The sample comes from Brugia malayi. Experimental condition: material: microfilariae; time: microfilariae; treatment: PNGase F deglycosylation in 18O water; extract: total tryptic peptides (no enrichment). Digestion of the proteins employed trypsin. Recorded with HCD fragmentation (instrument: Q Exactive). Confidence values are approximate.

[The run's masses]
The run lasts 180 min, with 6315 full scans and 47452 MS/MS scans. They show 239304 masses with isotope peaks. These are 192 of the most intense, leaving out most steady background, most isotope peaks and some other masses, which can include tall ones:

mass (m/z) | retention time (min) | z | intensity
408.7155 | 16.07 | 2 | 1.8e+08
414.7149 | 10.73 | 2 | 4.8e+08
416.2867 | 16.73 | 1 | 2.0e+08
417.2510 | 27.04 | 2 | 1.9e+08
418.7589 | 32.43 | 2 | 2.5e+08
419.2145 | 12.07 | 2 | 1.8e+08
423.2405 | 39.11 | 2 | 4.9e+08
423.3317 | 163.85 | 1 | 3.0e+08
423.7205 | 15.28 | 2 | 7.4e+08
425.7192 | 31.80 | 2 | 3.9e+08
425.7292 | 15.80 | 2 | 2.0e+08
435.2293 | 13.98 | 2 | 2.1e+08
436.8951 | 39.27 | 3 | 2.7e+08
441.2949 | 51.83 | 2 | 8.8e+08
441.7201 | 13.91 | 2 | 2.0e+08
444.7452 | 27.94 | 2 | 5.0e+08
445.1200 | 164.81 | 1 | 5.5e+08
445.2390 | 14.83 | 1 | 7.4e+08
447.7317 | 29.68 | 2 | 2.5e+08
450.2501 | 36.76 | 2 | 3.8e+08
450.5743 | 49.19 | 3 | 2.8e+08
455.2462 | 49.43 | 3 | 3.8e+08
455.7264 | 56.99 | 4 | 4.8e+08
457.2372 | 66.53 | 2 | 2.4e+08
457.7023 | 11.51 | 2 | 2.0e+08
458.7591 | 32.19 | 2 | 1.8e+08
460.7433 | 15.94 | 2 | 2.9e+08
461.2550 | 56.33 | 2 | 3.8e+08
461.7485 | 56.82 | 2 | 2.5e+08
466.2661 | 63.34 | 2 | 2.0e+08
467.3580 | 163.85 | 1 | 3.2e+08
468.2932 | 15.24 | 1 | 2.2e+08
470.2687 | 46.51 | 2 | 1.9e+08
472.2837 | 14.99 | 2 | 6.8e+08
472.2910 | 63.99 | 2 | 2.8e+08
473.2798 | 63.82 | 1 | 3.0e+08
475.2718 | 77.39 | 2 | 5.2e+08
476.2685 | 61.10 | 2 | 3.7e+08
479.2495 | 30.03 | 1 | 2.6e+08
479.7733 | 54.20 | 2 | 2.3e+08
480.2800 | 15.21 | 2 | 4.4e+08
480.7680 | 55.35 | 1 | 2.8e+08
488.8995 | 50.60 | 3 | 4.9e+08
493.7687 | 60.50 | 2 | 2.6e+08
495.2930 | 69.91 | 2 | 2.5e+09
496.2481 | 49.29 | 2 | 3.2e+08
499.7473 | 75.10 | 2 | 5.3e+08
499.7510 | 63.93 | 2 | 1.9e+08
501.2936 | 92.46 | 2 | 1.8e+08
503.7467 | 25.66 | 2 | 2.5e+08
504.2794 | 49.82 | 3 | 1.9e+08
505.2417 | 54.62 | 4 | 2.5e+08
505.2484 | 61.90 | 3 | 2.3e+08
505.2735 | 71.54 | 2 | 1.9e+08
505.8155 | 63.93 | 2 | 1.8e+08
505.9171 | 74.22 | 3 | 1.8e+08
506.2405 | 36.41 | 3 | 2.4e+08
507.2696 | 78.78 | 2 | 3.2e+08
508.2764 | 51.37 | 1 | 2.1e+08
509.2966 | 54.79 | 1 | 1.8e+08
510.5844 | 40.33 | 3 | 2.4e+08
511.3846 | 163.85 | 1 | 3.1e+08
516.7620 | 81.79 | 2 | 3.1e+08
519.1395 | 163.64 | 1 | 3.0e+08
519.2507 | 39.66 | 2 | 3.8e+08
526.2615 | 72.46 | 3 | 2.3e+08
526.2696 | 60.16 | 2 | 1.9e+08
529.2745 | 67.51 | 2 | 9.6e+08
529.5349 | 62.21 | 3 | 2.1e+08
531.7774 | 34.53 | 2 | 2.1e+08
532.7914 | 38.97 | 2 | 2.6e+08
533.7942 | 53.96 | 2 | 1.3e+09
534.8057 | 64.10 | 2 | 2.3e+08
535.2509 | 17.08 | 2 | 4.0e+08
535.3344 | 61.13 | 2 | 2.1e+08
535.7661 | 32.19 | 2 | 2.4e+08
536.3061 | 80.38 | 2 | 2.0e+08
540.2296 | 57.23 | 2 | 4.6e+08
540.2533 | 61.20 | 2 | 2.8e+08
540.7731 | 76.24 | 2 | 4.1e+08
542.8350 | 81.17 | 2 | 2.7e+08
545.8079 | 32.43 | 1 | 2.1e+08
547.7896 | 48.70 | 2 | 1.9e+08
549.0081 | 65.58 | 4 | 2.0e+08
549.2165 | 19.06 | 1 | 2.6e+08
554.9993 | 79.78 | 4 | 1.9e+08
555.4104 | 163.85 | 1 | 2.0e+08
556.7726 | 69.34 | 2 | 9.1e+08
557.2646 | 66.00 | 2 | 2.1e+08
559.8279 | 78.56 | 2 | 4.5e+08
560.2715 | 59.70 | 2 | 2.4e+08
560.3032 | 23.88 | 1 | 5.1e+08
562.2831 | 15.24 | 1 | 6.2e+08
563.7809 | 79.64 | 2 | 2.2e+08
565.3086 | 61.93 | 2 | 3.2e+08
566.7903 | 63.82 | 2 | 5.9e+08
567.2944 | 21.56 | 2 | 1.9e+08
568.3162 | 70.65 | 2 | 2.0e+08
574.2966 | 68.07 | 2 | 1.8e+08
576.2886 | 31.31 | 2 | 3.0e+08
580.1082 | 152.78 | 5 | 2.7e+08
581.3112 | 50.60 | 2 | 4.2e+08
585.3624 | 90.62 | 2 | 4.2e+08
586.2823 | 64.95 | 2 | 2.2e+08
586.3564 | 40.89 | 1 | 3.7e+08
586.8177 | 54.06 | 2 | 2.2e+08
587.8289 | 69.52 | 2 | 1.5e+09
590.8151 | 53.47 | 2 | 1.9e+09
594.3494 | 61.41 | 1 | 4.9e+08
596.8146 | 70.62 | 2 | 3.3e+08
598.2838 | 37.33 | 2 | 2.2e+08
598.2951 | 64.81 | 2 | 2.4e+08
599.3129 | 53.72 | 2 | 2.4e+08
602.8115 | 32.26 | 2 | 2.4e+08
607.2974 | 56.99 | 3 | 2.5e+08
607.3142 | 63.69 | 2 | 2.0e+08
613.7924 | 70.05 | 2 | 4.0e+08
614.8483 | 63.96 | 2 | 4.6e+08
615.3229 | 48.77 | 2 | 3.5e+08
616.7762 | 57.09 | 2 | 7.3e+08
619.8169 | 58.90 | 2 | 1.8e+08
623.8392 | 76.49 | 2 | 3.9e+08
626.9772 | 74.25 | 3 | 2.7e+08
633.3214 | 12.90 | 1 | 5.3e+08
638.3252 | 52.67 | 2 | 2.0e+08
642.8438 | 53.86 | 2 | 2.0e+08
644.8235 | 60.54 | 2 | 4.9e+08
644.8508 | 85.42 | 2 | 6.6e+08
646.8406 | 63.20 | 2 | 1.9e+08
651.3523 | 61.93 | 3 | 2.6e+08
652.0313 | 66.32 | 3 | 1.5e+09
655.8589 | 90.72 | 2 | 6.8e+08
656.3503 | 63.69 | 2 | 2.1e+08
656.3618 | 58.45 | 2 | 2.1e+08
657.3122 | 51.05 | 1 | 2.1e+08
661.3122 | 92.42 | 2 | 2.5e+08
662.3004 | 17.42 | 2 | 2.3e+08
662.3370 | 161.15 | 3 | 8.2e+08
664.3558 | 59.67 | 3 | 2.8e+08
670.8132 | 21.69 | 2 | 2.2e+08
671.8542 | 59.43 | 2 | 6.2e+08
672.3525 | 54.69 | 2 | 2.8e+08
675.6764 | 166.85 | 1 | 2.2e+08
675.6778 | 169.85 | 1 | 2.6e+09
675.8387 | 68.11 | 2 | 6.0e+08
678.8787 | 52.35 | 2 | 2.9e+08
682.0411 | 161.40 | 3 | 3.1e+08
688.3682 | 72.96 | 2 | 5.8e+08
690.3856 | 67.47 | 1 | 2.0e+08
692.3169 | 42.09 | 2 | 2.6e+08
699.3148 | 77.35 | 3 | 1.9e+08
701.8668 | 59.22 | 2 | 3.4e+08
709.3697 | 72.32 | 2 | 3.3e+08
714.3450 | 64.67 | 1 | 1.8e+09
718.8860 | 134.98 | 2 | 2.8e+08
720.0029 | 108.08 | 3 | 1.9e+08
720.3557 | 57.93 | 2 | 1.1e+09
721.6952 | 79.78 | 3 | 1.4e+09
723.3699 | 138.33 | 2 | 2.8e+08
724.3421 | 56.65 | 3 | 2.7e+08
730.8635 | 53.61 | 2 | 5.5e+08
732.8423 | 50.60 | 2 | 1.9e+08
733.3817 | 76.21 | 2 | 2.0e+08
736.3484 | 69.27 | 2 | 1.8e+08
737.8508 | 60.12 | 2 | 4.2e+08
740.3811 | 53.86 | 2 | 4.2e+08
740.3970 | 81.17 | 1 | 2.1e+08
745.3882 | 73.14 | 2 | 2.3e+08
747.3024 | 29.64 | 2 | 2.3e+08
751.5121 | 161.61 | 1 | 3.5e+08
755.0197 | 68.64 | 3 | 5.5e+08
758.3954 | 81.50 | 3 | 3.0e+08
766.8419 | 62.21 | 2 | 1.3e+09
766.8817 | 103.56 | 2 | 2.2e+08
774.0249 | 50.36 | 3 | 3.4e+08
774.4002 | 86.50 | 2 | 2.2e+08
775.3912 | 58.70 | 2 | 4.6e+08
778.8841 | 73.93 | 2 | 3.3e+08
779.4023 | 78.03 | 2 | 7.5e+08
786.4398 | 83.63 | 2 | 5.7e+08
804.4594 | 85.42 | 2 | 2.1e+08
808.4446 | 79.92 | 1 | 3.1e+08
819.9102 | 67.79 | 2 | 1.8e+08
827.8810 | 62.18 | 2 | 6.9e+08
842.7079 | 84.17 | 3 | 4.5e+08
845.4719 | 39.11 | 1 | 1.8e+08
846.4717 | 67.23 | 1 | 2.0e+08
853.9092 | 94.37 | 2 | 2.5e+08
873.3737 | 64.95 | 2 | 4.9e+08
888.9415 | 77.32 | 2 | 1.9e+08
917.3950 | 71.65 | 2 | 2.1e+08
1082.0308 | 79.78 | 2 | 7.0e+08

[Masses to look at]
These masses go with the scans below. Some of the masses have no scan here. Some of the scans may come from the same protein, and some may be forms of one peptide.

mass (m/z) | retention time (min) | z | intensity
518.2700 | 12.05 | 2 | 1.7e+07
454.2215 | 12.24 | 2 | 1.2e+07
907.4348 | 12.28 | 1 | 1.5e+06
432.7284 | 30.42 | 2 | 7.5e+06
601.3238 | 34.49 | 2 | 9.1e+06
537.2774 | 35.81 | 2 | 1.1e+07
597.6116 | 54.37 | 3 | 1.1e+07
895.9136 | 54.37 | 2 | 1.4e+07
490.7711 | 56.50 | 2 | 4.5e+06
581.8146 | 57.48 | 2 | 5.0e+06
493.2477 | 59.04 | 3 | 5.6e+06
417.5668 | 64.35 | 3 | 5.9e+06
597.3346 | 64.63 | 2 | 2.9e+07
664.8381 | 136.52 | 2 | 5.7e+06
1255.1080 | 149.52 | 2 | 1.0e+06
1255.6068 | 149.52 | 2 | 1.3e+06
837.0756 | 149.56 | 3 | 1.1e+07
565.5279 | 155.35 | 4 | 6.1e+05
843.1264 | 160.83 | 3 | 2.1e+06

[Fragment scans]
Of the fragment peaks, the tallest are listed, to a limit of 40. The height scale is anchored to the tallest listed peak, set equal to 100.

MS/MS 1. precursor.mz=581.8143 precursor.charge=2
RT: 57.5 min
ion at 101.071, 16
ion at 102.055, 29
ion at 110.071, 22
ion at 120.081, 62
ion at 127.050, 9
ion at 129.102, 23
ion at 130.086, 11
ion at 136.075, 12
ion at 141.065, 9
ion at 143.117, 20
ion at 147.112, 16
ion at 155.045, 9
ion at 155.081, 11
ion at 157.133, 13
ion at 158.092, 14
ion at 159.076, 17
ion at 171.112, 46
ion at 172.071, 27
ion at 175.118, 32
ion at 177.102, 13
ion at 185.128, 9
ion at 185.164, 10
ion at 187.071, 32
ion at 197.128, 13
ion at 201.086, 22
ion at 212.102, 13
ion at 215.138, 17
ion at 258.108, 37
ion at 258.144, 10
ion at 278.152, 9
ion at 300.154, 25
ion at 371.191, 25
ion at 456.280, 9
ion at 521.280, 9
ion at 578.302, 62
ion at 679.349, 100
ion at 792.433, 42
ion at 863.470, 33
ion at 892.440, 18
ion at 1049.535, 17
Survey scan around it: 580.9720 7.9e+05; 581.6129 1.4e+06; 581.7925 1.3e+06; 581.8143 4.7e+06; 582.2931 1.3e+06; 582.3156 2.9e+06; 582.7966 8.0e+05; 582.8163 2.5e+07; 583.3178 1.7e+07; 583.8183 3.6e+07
Marked peaks: imm(Q) at 101.071, imm(E) at 102.055, imm(F) at 120.081, int TG-H2O at 141.065, a2 at 143.117, int AL-CO at 157.133, y1-NH3 at 158.092, int TG at 159.076, b2 at 171.112, y1 at 175.118, int AL at 185.128, int GE at 187.071, int LT-H2O at 197.128, int EA at 201.086, int LT at 215.138, int GEA at 258.108, b3 at 300.154, b4 at 371.191, y4 at 521.280, y5 at 578.302, y6 at 679.349, y7 at 792.433, y8 at 863.470, y10 at 1049.535
Peptide: LGEALTGFQAR
Conf.: 99%

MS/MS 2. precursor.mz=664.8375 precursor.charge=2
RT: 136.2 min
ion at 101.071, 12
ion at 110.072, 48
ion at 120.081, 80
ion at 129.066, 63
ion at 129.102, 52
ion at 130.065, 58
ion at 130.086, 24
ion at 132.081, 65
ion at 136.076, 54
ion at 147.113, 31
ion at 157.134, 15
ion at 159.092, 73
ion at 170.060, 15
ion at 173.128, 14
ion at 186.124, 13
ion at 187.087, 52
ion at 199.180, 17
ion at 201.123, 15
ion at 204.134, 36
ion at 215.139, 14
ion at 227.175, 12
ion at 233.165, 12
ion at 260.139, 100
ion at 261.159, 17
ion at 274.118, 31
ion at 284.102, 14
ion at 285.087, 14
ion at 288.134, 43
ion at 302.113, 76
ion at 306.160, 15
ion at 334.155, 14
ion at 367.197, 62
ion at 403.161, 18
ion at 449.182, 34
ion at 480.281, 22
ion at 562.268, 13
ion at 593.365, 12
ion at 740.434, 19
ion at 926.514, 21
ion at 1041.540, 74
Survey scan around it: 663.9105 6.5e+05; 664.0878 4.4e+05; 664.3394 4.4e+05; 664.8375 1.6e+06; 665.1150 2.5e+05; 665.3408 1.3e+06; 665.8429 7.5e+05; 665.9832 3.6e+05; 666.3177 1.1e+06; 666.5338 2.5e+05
Marked peaks: imm(F) at 120.081, y1-H2O at 129.102, y1-NH3 at 130.086, imm(Y) at 136.076, y1 at 147.113, imm(W) at 159.092, y2-H2O at 186.124, int LI-CO at 199.180, y2 at 204.134, int LI at 227.175, int FL-CO at 233.165, a2 at 260.139, int FL at 261.159, int WD-CO at 274.118, b2 at 288.134, int WD at 302.113, int WF-CO at 306.160, int WF at 334.155, y3 at 367.197, b3 at 403.161, int DWF at 449.182, y4 at 480.281, int DWFL at 562.268, y5 at 593.365, y6 at 740.434, y7 at 926.514, y8 at 1041.540
Peptide: TWDWFLIYGK
Conf.: 99%

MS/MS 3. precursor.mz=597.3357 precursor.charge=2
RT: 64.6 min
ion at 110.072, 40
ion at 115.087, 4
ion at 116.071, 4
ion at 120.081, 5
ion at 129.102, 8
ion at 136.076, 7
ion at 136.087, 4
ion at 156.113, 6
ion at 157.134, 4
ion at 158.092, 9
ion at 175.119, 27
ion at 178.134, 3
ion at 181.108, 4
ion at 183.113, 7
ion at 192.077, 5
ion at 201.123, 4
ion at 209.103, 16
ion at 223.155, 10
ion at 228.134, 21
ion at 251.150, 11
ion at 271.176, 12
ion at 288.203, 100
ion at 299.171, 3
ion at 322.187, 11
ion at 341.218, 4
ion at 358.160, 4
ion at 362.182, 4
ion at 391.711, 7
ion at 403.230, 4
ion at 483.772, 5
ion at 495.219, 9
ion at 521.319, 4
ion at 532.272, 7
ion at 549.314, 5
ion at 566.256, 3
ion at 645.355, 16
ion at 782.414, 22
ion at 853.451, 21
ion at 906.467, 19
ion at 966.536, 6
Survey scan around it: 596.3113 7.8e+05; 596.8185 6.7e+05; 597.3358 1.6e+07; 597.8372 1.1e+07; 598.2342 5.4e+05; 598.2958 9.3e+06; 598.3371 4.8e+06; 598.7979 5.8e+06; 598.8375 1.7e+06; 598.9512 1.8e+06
Marked peaks: imm(H) at 110.072, y1-NH3 at 158.092, y1 at 175.119, int AH-CO at 181.108, int AH at 209.103, int HL-CO at 223.155, b3 at 228.134, int HL at 251.150, y2-NH3 at 271.176, y2 at 288.203, int LAH at 322.187, b4 at 341.218, int LED at 358.160, y6++ at 391.711, y3 at 403.230, y8++ at 483.772, int HLED at 495.219, a6 at 521.319, y4 at 532.272, b6 at 549.314, y5 at 645.355, y6 at 782.414, y7 at 853.451, b9 at 906.467, y8 at 966.536
Peptide: AGVLAHLEDLR
Conf.: 99%

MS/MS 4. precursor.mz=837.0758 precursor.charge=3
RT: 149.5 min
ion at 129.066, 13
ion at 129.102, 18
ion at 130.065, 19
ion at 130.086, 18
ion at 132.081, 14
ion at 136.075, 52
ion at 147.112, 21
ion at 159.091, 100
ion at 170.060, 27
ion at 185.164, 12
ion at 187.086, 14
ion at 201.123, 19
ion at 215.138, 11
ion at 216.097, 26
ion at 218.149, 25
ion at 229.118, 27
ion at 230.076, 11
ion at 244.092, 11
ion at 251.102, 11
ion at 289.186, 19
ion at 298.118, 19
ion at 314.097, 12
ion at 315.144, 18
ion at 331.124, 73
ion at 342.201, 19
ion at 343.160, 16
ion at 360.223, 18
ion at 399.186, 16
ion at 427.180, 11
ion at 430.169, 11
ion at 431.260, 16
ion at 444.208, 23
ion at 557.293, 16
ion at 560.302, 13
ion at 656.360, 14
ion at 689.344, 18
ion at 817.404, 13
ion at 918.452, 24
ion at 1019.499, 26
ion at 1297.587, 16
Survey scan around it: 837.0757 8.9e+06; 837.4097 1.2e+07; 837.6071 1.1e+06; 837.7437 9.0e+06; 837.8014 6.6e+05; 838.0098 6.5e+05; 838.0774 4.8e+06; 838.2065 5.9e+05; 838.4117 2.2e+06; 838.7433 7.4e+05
Marked peaks: y1-H2O at 129.102, y1-NH3 at 130.086, imm(Y) at 136.075, y1 at 147.112, imm(W) at 159.091, y2-NH3 at 201.123, b2 at 216.097, y2 at 218.149, int DL at 229.118, int ND at 230.076, int QD at 244.092, y3 at 289.186, b3-NH3 at 314.097, int WQ at 315.144, b3 at 331.124, int DLL at 342.201, int NDL at 343.160, y4 at 360.223, b4-NH3 at 427.180, int WQD at 430.169, y5 at 431.260, b4 at 444.208, b5 at 557.293, y6 at 560.302, b6 at 656.360, y7 at 689.344, y8 at 817.404, y9 at 918.452, y10 at 1019.499, y12 at 1297.587
Peptide: TNDLLVEIWQDYTTQEEAAAAK
Conf.: 99%

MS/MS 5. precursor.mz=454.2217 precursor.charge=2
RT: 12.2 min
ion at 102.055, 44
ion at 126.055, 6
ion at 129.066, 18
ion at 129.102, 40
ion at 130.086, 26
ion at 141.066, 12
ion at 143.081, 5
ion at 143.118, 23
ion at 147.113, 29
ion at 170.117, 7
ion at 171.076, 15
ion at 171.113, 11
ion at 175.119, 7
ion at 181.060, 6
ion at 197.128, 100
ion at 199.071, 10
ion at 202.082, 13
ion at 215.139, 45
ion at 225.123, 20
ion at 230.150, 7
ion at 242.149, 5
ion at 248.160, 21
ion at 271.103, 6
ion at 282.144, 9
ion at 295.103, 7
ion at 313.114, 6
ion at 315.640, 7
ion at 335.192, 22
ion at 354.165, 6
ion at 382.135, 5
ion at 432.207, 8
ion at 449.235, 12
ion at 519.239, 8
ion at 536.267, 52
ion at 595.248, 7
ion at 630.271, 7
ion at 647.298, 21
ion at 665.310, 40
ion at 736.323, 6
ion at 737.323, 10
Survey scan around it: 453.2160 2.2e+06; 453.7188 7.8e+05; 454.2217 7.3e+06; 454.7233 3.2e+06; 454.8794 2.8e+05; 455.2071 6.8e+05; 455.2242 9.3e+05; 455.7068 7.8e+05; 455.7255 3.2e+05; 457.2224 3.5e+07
Marked peaks: a1 at 102.055, y1-H2O at 129.102, y1-NH3 at 130.086, y1 at 147.113, int SN at 202.082, a2 at 215.139, y4++ at 225.123, y2-H2O at 230.150, y2 at 248.160, y3 at 335.192, b3-H2O at 354.165, y4-NH3 at 432.207, y4 at 449.235, y5-NH3 at 519.239, y5 at 536.267, y6-H2O at 647.298, y6 at 665.310
Peptide: ELESNSTK
Conf.: 99%

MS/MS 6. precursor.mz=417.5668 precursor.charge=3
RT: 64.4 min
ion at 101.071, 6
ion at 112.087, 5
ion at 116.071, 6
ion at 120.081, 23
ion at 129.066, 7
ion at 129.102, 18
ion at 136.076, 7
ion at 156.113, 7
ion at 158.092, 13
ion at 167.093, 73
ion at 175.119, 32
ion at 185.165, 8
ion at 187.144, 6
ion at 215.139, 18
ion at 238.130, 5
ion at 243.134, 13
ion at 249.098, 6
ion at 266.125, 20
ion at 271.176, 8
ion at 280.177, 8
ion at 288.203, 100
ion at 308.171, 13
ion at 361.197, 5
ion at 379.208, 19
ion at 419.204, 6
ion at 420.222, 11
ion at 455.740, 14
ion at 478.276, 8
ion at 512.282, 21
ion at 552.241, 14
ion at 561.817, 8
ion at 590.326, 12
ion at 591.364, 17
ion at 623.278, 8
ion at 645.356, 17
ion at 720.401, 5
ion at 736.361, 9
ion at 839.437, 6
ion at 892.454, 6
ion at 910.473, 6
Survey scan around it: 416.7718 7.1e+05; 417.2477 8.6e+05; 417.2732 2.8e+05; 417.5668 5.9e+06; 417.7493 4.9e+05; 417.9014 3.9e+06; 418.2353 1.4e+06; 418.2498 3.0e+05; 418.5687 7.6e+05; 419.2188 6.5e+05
Compared with scan 3, this peptide measures about 57.02 Da heavier. Shared peaks include scan 3's y1, y2 and y5. Shifted by that mass, divided by the ion's charge: scan 3's y6 to 839.437, y6++ to 420.222, y7 to 910.473, y8++ to 512.282.
Marked peaks: a2 at 101.071, imm(R-NH3) at 112.087, b2 at 129.066, y1-NH3 at 158.092, y1 at 175.119, int LE-CO at 215.139, int AH[Carbamidomethyl]-CO at 238.130, int LE at 243.134, int AH[Carbamidomethyl] at 266.125, y2-NH3 at 271.176, int H[Carbamidomethyl]L-CO at 280.177, y2 at 288.203, int H[Carbamidomethyl]L at 308.171, int LAH[Carbamidomethyl] at 379.208, y6++ at 420.222, y7++ at 455.740, int VLAH[Carbamidomethyl] at 478.276, y8++ at 512.282, int H[Carbamidomethyl]LED at 552.241, y9++ at 561.817, y10++ at 590.326, y5 at 645.356, y6 at 839.437, y7 at 910.473
Peptide: AGVLAH[Carbamidomethyl]LEDLR
Conf.: 90%

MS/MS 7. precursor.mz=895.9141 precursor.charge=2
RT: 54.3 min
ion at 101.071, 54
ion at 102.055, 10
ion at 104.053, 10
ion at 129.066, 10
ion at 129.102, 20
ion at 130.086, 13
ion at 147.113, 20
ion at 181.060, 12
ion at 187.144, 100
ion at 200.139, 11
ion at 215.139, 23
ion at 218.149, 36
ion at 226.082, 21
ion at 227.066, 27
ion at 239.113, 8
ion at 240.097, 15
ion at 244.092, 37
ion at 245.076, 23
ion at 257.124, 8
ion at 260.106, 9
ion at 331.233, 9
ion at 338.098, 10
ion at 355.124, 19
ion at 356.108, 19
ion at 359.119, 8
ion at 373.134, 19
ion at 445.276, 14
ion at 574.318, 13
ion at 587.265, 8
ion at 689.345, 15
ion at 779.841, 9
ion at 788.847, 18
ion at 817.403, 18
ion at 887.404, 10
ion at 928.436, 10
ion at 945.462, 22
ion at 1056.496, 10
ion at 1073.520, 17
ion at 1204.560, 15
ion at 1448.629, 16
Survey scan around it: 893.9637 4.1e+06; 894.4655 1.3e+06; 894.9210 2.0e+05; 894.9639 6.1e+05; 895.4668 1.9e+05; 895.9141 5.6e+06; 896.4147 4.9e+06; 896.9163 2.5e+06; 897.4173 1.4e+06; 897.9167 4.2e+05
Marked peaks: imm(Q) at 101.071, imm(E) at 102.055, imm(M) at 104.053, y1-H2O at 129.102, y1-NH3 at 130.086, y1 at 147.113, a2 at 187.144, y2-H2O at 200.139, b2 at 215.139, y2 at 218.149, int DE-H2O at 227.066, int QD at 244.092, int DE at 245.076, int QQ at 257.124, int MQ at 260.106, y3 at 331.233, int QDE-H2O at 355.124, int DEN at 359.119, int QDE at 373.134, y4 at 445.276, y5 at 574.318, b5 at 587.265, y6 at 689.345, y13-H2O++ at 779.841, y13++ at 788.847, y7 at 817.403, precursor-NH3++ at 887.404, y8-NH3 at 928.436, y8 at 945.462, y9-NH3 at 1056.496, y9 at 1073.520, y10 at 1204.560, y12 at 1448.629
Peptide: TLQDEMQQQDENIAK
Conf.: 99%

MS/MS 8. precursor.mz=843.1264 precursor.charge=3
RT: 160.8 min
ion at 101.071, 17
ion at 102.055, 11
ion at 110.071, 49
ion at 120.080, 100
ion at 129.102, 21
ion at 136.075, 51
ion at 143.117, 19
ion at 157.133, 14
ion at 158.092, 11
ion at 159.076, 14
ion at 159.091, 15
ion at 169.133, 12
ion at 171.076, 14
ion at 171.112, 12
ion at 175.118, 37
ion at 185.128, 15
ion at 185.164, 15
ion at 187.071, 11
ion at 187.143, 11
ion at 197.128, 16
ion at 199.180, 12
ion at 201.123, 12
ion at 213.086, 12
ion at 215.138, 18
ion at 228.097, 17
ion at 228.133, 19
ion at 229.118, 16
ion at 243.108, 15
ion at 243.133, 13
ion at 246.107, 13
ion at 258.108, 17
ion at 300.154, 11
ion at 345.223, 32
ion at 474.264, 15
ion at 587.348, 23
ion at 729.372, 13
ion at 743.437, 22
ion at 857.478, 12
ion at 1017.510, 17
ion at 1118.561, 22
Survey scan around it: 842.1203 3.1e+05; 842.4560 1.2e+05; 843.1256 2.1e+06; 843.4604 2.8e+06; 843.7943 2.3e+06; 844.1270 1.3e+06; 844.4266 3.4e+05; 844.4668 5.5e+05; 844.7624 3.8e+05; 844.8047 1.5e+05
Marked peaks: imm(Q) at 101.071, imm(E) at 102.055, y1-NH3 at 158.092, b2-H2O at 171.076, y1 at 175.118, b3-H2O at 228.097, b3 at 246.107, int DAA at 258.108, int LDA at 300.154, y3 at 345.223, y4 at 474.264, y5 at 587.348, b8 at 729.372, y7 at 743.437, y8 at 857.478, y9 at 1017.510, y10 at 1118.561
Peptide: TSGLLDAALVLNQLTC[Carbamidomethyl]NGVLEGIR
Conf.: 90%

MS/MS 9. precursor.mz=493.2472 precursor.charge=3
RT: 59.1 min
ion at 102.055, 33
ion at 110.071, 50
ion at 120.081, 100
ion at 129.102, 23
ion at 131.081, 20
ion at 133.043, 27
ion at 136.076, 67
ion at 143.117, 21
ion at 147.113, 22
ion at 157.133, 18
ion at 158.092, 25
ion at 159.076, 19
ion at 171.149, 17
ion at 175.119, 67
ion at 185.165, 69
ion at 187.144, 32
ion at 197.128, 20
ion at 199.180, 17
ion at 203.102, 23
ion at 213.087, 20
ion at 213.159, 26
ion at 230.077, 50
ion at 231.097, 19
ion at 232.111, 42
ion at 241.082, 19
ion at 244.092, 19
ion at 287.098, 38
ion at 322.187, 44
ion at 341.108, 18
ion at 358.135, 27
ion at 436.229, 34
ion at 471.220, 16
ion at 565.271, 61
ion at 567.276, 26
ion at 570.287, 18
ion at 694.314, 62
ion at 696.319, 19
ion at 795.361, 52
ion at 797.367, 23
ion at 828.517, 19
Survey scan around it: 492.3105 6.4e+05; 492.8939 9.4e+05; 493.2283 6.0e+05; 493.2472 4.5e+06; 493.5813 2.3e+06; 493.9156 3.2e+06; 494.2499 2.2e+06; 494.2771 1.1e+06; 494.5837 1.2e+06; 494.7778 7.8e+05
Marked peaks: imm(E) at 102.055, imm(F) at 120.081, y1-NH3 at 158.092, y1 at 175.119, a2 at 185.165, int TE-CO at 203.102, int TE-H2O at 213.087, b2 at 213.159, int ND at 230.077, int TE at 231.097, int EN at 244.092, int NDG at 287.098, y2 at 322.187, int NDGA at 358.135, y3 at 436.229, y4 at 565.271, b6 at 570.287, y5 at 694.314, y6 at 795.361
Peptide: LVNDGALTEENFR
Conf.: 99%

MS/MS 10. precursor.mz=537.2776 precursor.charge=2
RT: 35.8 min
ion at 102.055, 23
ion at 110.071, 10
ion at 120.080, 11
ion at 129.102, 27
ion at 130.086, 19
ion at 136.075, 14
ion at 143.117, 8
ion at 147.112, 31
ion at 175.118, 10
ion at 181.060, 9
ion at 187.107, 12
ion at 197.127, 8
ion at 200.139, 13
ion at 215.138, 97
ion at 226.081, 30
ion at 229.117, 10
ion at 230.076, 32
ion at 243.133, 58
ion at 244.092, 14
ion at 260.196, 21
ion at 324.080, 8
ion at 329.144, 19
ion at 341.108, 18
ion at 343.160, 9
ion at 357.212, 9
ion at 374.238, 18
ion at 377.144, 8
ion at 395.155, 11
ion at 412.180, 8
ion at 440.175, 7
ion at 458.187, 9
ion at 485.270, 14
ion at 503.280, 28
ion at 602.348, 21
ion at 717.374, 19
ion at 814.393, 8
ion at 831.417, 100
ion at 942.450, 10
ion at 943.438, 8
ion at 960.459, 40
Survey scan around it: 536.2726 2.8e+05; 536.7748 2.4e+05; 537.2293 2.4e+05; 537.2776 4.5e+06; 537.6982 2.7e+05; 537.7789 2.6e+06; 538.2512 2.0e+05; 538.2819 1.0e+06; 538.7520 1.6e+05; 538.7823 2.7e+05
Marked peaks: imm(E) at 102.055, y1-H2O at 129.102, y1-NH3 at 130.086, y1 at 147.112, a2 at 215.138, int EN-H2O at 226.081, int VE at 229.117, int ND at 230.076, b2 at 243.133, int EN at 244.092, y2 at 260.196, int NDV at 329.144, int VEN at 343.160, y3-NH3 at 357.212, y3 at 374.238, int ENDV at 458.187, y4-H2O at 485.270, y4 at 503.280, y5 at 602.348, y6 at 717.374, y7-NH3 at 814.393, y7 at 831.417, y8-H2O at 942.450, y8-NH3 at 943.438, y8 at 960.459
Peptide: IENDVENLK
Conf.: 99%

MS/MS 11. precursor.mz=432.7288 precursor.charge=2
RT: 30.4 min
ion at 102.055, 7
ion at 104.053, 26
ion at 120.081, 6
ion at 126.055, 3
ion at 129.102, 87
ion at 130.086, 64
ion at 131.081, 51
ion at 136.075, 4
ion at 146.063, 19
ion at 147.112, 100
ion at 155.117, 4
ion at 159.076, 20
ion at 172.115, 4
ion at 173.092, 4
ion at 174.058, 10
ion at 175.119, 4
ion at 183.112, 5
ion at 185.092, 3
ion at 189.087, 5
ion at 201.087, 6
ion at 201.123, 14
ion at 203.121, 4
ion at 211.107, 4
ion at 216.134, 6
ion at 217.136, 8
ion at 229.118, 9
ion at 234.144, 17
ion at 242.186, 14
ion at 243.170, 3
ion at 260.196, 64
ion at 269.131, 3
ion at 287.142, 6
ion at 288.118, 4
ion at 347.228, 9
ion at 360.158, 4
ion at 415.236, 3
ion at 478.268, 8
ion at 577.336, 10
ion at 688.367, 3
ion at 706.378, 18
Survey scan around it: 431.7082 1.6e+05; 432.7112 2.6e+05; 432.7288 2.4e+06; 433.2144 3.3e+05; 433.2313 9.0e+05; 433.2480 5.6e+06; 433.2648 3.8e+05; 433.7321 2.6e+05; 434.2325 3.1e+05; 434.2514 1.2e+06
Marked peaks: imm(E) at 102.055, imm(M) at 104.053, y1-H2O at 129.102, y1-NH3 at 130.086, a2 at 131.081, y1 at 147.112, b2 at 159.076, int AE-CO at 173.092, int LS-H2O at 183.112, int AE at 201.087, int LS at 201.123, int EV-H2O at 211.107, y2-H2O at 216.134, int EV at 229.118, y2 at 234.144, b3 at 288.118, y3 at 347.228, int EVM at 360.158, y4 at 478.268, y5 at 577.336, y6-H2O at 688.367, y6 at 706.378
Peptide: SAEVMLSK
Conf.: 99%

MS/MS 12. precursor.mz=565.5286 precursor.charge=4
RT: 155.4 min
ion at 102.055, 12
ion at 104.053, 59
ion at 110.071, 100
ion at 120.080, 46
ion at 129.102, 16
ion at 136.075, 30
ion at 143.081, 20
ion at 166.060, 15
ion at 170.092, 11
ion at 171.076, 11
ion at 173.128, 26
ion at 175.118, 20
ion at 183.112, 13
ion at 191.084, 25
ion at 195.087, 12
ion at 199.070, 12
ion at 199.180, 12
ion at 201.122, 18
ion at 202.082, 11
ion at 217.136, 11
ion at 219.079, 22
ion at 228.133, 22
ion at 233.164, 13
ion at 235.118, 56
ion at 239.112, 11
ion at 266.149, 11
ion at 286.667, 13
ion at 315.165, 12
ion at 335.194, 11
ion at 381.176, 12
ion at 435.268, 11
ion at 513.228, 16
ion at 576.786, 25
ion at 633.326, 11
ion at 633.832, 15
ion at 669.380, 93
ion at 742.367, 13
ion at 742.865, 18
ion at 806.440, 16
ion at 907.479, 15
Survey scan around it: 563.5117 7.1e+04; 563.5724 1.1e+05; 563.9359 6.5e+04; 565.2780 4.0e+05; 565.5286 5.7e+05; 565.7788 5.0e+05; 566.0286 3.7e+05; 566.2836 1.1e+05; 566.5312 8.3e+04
Marked peaks: a1 at 102.055, imm(M) at 104.053, imm(H) at 110.071, imm(F) at 120.080, int SL-CO at 173.128, y1 at 175.118, int SL-H2O at 183.112, int MS-CO at 191.084, b2-H2O at 199.070, int SL at 201.122, int NS at 202.082, int MS at 219.079, int LN at 228.133, int HP at 235.118, int TH at 239.112, y4++ at 286.667, int SLN at 315.165, y5++ at 335.194, y3 at 435.268, b5-H2O at 513.228, y9++ at 576.786, y10++ at 633.326, y10++ isotope at 633.832, y5 at 669.380, y12++ at 742.367, y12++ isotope at 742.865, y6 at 806.440, y7 at 907.479
Peptide: ESLNSLMSMLNMTHPHFIR isolated at M+1
Conf.: 99%

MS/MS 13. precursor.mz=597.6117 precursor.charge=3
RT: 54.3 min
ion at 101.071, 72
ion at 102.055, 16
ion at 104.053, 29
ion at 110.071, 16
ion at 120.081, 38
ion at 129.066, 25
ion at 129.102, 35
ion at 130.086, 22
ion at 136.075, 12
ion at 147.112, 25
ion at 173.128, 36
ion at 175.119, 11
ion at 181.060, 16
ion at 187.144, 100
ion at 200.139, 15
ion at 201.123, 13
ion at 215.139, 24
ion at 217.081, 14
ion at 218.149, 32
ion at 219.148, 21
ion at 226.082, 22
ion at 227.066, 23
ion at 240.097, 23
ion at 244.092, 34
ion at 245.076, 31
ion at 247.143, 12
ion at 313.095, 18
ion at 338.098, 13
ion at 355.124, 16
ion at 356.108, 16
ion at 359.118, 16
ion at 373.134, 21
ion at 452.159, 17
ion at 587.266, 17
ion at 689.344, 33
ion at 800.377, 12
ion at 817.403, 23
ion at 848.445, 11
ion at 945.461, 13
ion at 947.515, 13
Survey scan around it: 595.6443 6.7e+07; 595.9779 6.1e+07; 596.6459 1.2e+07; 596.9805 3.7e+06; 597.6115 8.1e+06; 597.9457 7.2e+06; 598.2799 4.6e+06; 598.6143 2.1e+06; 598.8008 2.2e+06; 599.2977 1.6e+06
The same neutral mass as scan 7, in a different charge state and at about the same time. Shared peaks include that scan's b2, b5, y1, y2, y6, y7 and y8.
Marked peaks: imm(Q) at 101.071, imm(E) at 102.055, imm(M) at 104.053, y1-H2O at 129.102, y1-NH3 at 130.086, y1 at 147.112, a2 at 187.144, y2-H2O at 200.139, y2-NH3 at 201.123, b2 at 215.139, y2 at 218.149, int QDE-H2O at 355.124, int DEN at 359.118, int QDE at 373.134, b5 at 587.266, y6 at 689.344, y7-NH3 at 800.377, y7 at 817.403, y8 at 945.461
Peptide: TLQDEMQQQDENIAK
Conf.: 99%

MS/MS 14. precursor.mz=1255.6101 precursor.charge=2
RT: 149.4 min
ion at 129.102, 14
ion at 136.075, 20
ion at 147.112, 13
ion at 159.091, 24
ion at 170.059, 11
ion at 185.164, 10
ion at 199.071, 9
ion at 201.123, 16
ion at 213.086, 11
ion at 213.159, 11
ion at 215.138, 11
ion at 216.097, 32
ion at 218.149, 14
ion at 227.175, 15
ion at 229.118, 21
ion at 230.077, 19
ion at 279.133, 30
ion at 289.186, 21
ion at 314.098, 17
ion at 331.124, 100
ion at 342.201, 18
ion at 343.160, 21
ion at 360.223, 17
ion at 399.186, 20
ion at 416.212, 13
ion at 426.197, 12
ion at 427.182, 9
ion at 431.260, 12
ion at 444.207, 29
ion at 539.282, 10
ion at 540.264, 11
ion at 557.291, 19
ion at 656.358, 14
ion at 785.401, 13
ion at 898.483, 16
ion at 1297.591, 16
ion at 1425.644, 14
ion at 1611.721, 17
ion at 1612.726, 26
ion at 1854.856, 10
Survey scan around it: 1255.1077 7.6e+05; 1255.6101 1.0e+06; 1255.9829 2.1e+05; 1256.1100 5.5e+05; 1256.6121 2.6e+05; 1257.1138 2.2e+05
Marked peaks: y1-H2O at 129.102, imm(Y) at 136.075, y1 at 147.112, imm(W) at 159.091, int LV-CO at 185.164, b2-NH3 at 199.071, y2-NH3 at 201.123, int LV at 213.159, b2 at 216.097, y2 at 218.149, int LL at 227.175, int DL at 229.118, int ND at 230.077, y3 at 289.186, b3-NH3 at 314.098, b3 at 331.124, int DLL at 342.201, int NDL at 343.160, y4 at 360.223, a4 at 416.212, b4-H2O at 426.197, b4-NH3 at 427.182, y5 at 431.260, b4 at 444.207, b5-H2O at 539.282, b5-NH3 at 540.264, b5 at 557.291, b6 at 656.358, b7 at 785.401, b8 at 898.483, y12 at 1297.591, y13 at 1425.644, y14 at 1611.721, y14 isotope at 1612.726
Peptide: TNDLLVEIWQDYTTQEEAAAAK isolated at M+1
Conf.: 99%

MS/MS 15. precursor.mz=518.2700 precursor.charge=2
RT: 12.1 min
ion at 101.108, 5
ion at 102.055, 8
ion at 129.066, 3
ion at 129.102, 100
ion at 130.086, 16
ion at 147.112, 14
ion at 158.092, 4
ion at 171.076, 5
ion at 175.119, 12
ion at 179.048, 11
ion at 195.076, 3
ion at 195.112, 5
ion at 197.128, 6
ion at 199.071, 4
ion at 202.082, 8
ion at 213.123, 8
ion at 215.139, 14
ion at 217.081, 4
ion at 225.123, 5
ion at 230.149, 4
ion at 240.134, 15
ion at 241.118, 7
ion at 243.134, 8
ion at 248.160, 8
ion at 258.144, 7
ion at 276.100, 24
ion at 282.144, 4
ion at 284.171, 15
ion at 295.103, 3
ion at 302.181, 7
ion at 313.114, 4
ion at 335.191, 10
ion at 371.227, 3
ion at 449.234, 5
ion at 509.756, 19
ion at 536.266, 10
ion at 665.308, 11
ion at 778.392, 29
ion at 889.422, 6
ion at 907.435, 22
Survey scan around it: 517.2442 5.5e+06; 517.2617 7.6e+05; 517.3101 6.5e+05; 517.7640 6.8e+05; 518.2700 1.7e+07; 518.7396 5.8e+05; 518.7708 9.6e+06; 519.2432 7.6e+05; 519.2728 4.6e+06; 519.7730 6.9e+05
Relative to scan 5, this peptide measures about 128.10 Da heavier. The peaks in common include that scan's y1, y2, y3, y4, y4++, y5 and y6.
Marked peaks: a1 at 101.108, imm(E) at 102.055, y1-H2O at 129.102, y1-NH3 at 130.086, y1 at 147.112, int ES-H2O at 199.071, int SN at 202.082, int EL-CO at 215.139, int ES at 217.081, y4++ at 225.123, a2 at 230.149, b2-H2O at 240.134, b2-NH3 at 241.118, int EL at 243.134, y2 at 248.160, b2 at 258.144, y3 at 335.191, b3 at 371.227, y4 at 449.234, precursor-NH3++ at 509.756, y5 at 536.266, y6 at 665.308, y7 at 778.392, b8 at 889.422, y8 at 907.435
Peptide: KELESNSTK
Conf.: 99%

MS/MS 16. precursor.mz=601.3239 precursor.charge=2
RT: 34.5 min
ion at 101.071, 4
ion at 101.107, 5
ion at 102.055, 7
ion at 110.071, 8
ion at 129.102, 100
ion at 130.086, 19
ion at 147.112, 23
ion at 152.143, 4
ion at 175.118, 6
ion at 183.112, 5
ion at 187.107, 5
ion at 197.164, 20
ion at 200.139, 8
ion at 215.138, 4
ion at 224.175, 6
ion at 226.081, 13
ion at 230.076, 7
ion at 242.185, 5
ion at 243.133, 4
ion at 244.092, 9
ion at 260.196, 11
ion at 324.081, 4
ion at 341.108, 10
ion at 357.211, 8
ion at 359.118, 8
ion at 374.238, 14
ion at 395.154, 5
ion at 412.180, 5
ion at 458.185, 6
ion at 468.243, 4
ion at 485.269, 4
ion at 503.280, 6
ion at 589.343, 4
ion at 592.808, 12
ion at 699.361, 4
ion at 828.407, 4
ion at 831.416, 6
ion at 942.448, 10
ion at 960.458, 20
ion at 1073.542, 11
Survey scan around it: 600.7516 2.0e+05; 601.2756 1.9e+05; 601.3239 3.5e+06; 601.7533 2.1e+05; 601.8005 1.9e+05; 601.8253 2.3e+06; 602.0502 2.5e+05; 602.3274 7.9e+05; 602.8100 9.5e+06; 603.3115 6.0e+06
Compared with scan 10, this peptide measures about 128.09 Da heavier. Shared peaks include scan 10's y1, y2, y3, y4, y7 and y8.
Marked peaks: a1 at 101.107, imm(E) at 102.055, y1-H2O at 129.102, y1-NH3 at 130.086, y1 at 147.112, int IE-CO at 215.138, b2-H2O at 224.175, int EN-H2O at 226.081, int ND at 230.076, b2 at 242.185, int IE at 243.133, int EN at 244.092, y2 at 260.196, int END-H2O at 341.108, y3-NH3 at 357.211, int END at 359.118, y3 at 374.238, int ENDV at 458.185, b4-NH3 at 468.243, b4 at 485.269, y4 at 503.280, precursor-NH3++ at 592.808, b6 at 699.361, b7 at 828.407, y7 at 831.416, b8 at 942.448, y8 at 960.458, y9 at 1073.542
Peptide: KIENDVENLK
Conf.: 99%

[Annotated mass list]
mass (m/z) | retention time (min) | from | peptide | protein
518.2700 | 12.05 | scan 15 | KELESNSTK | bma-unc-54.2
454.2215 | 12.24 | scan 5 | ELESNSTK | bma-unc-54.2
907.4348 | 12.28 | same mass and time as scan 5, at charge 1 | ELESNSTK | bma-unc-54.2
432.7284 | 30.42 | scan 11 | SAEVMLSK | bma-unc-54.2
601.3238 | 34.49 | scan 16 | KIENDVENLK | bma-unc-54.2
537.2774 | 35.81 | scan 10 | IENDVENLK | bma-unc-54.2
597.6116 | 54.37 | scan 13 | TLQDEMQQQDENIAK | bma-unc-54.2
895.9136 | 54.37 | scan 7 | TLQDEMQQQDENIAK | bma-unc-54.2
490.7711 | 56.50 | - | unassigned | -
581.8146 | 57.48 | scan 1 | LGEALTGFQAR | bma-unc-54.2
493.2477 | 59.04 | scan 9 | LVNDGALTEENFR | bma-unc-54.2
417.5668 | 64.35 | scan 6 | AGVLAH[Carbamidomethyl]LEDLR | bma-unc-54.2
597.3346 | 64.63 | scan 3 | AGVLAHLEDLR | bma-unc-54.2
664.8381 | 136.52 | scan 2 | TWDWFLIYGK | bma-unc-54.2
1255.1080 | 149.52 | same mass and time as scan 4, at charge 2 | TNDLLVEIWQDYTTQEEAAAAK | bma-unc-54.2
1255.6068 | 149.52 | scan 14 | TNDLLVEIWQDYTTQEEAAAAK isolated at M+1 | bma-unc-54.2
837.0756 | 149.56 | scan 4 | TNDLLVEIWQDYTTQEEAAAAK | bma-unc-54.2
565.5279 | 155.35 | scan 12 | ESLNSLMSMLNMTHPHFIR isolated at M+1 | bma-unc-54.2
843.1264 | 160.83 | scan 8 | TSGLLDAALVLNQLTC[Carbamidomethyl]NGVLEGIR | bma-unc-54.2

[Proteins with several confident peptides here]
- Scans 1, 2, 3, 4, 5, 6, 7, 8, 9, 10, 11, 12, 13, 14, 15 and 16: 13 peptides of BMA-UNC-54 (bma-unc-54.2, A0A0K0JD94). These scans cover residues 614-635, 658-676, 685-708, 744-764, 774-784, 788-798, 833-842, 878-886, 949-958 and 984-998 of its 1957 residues.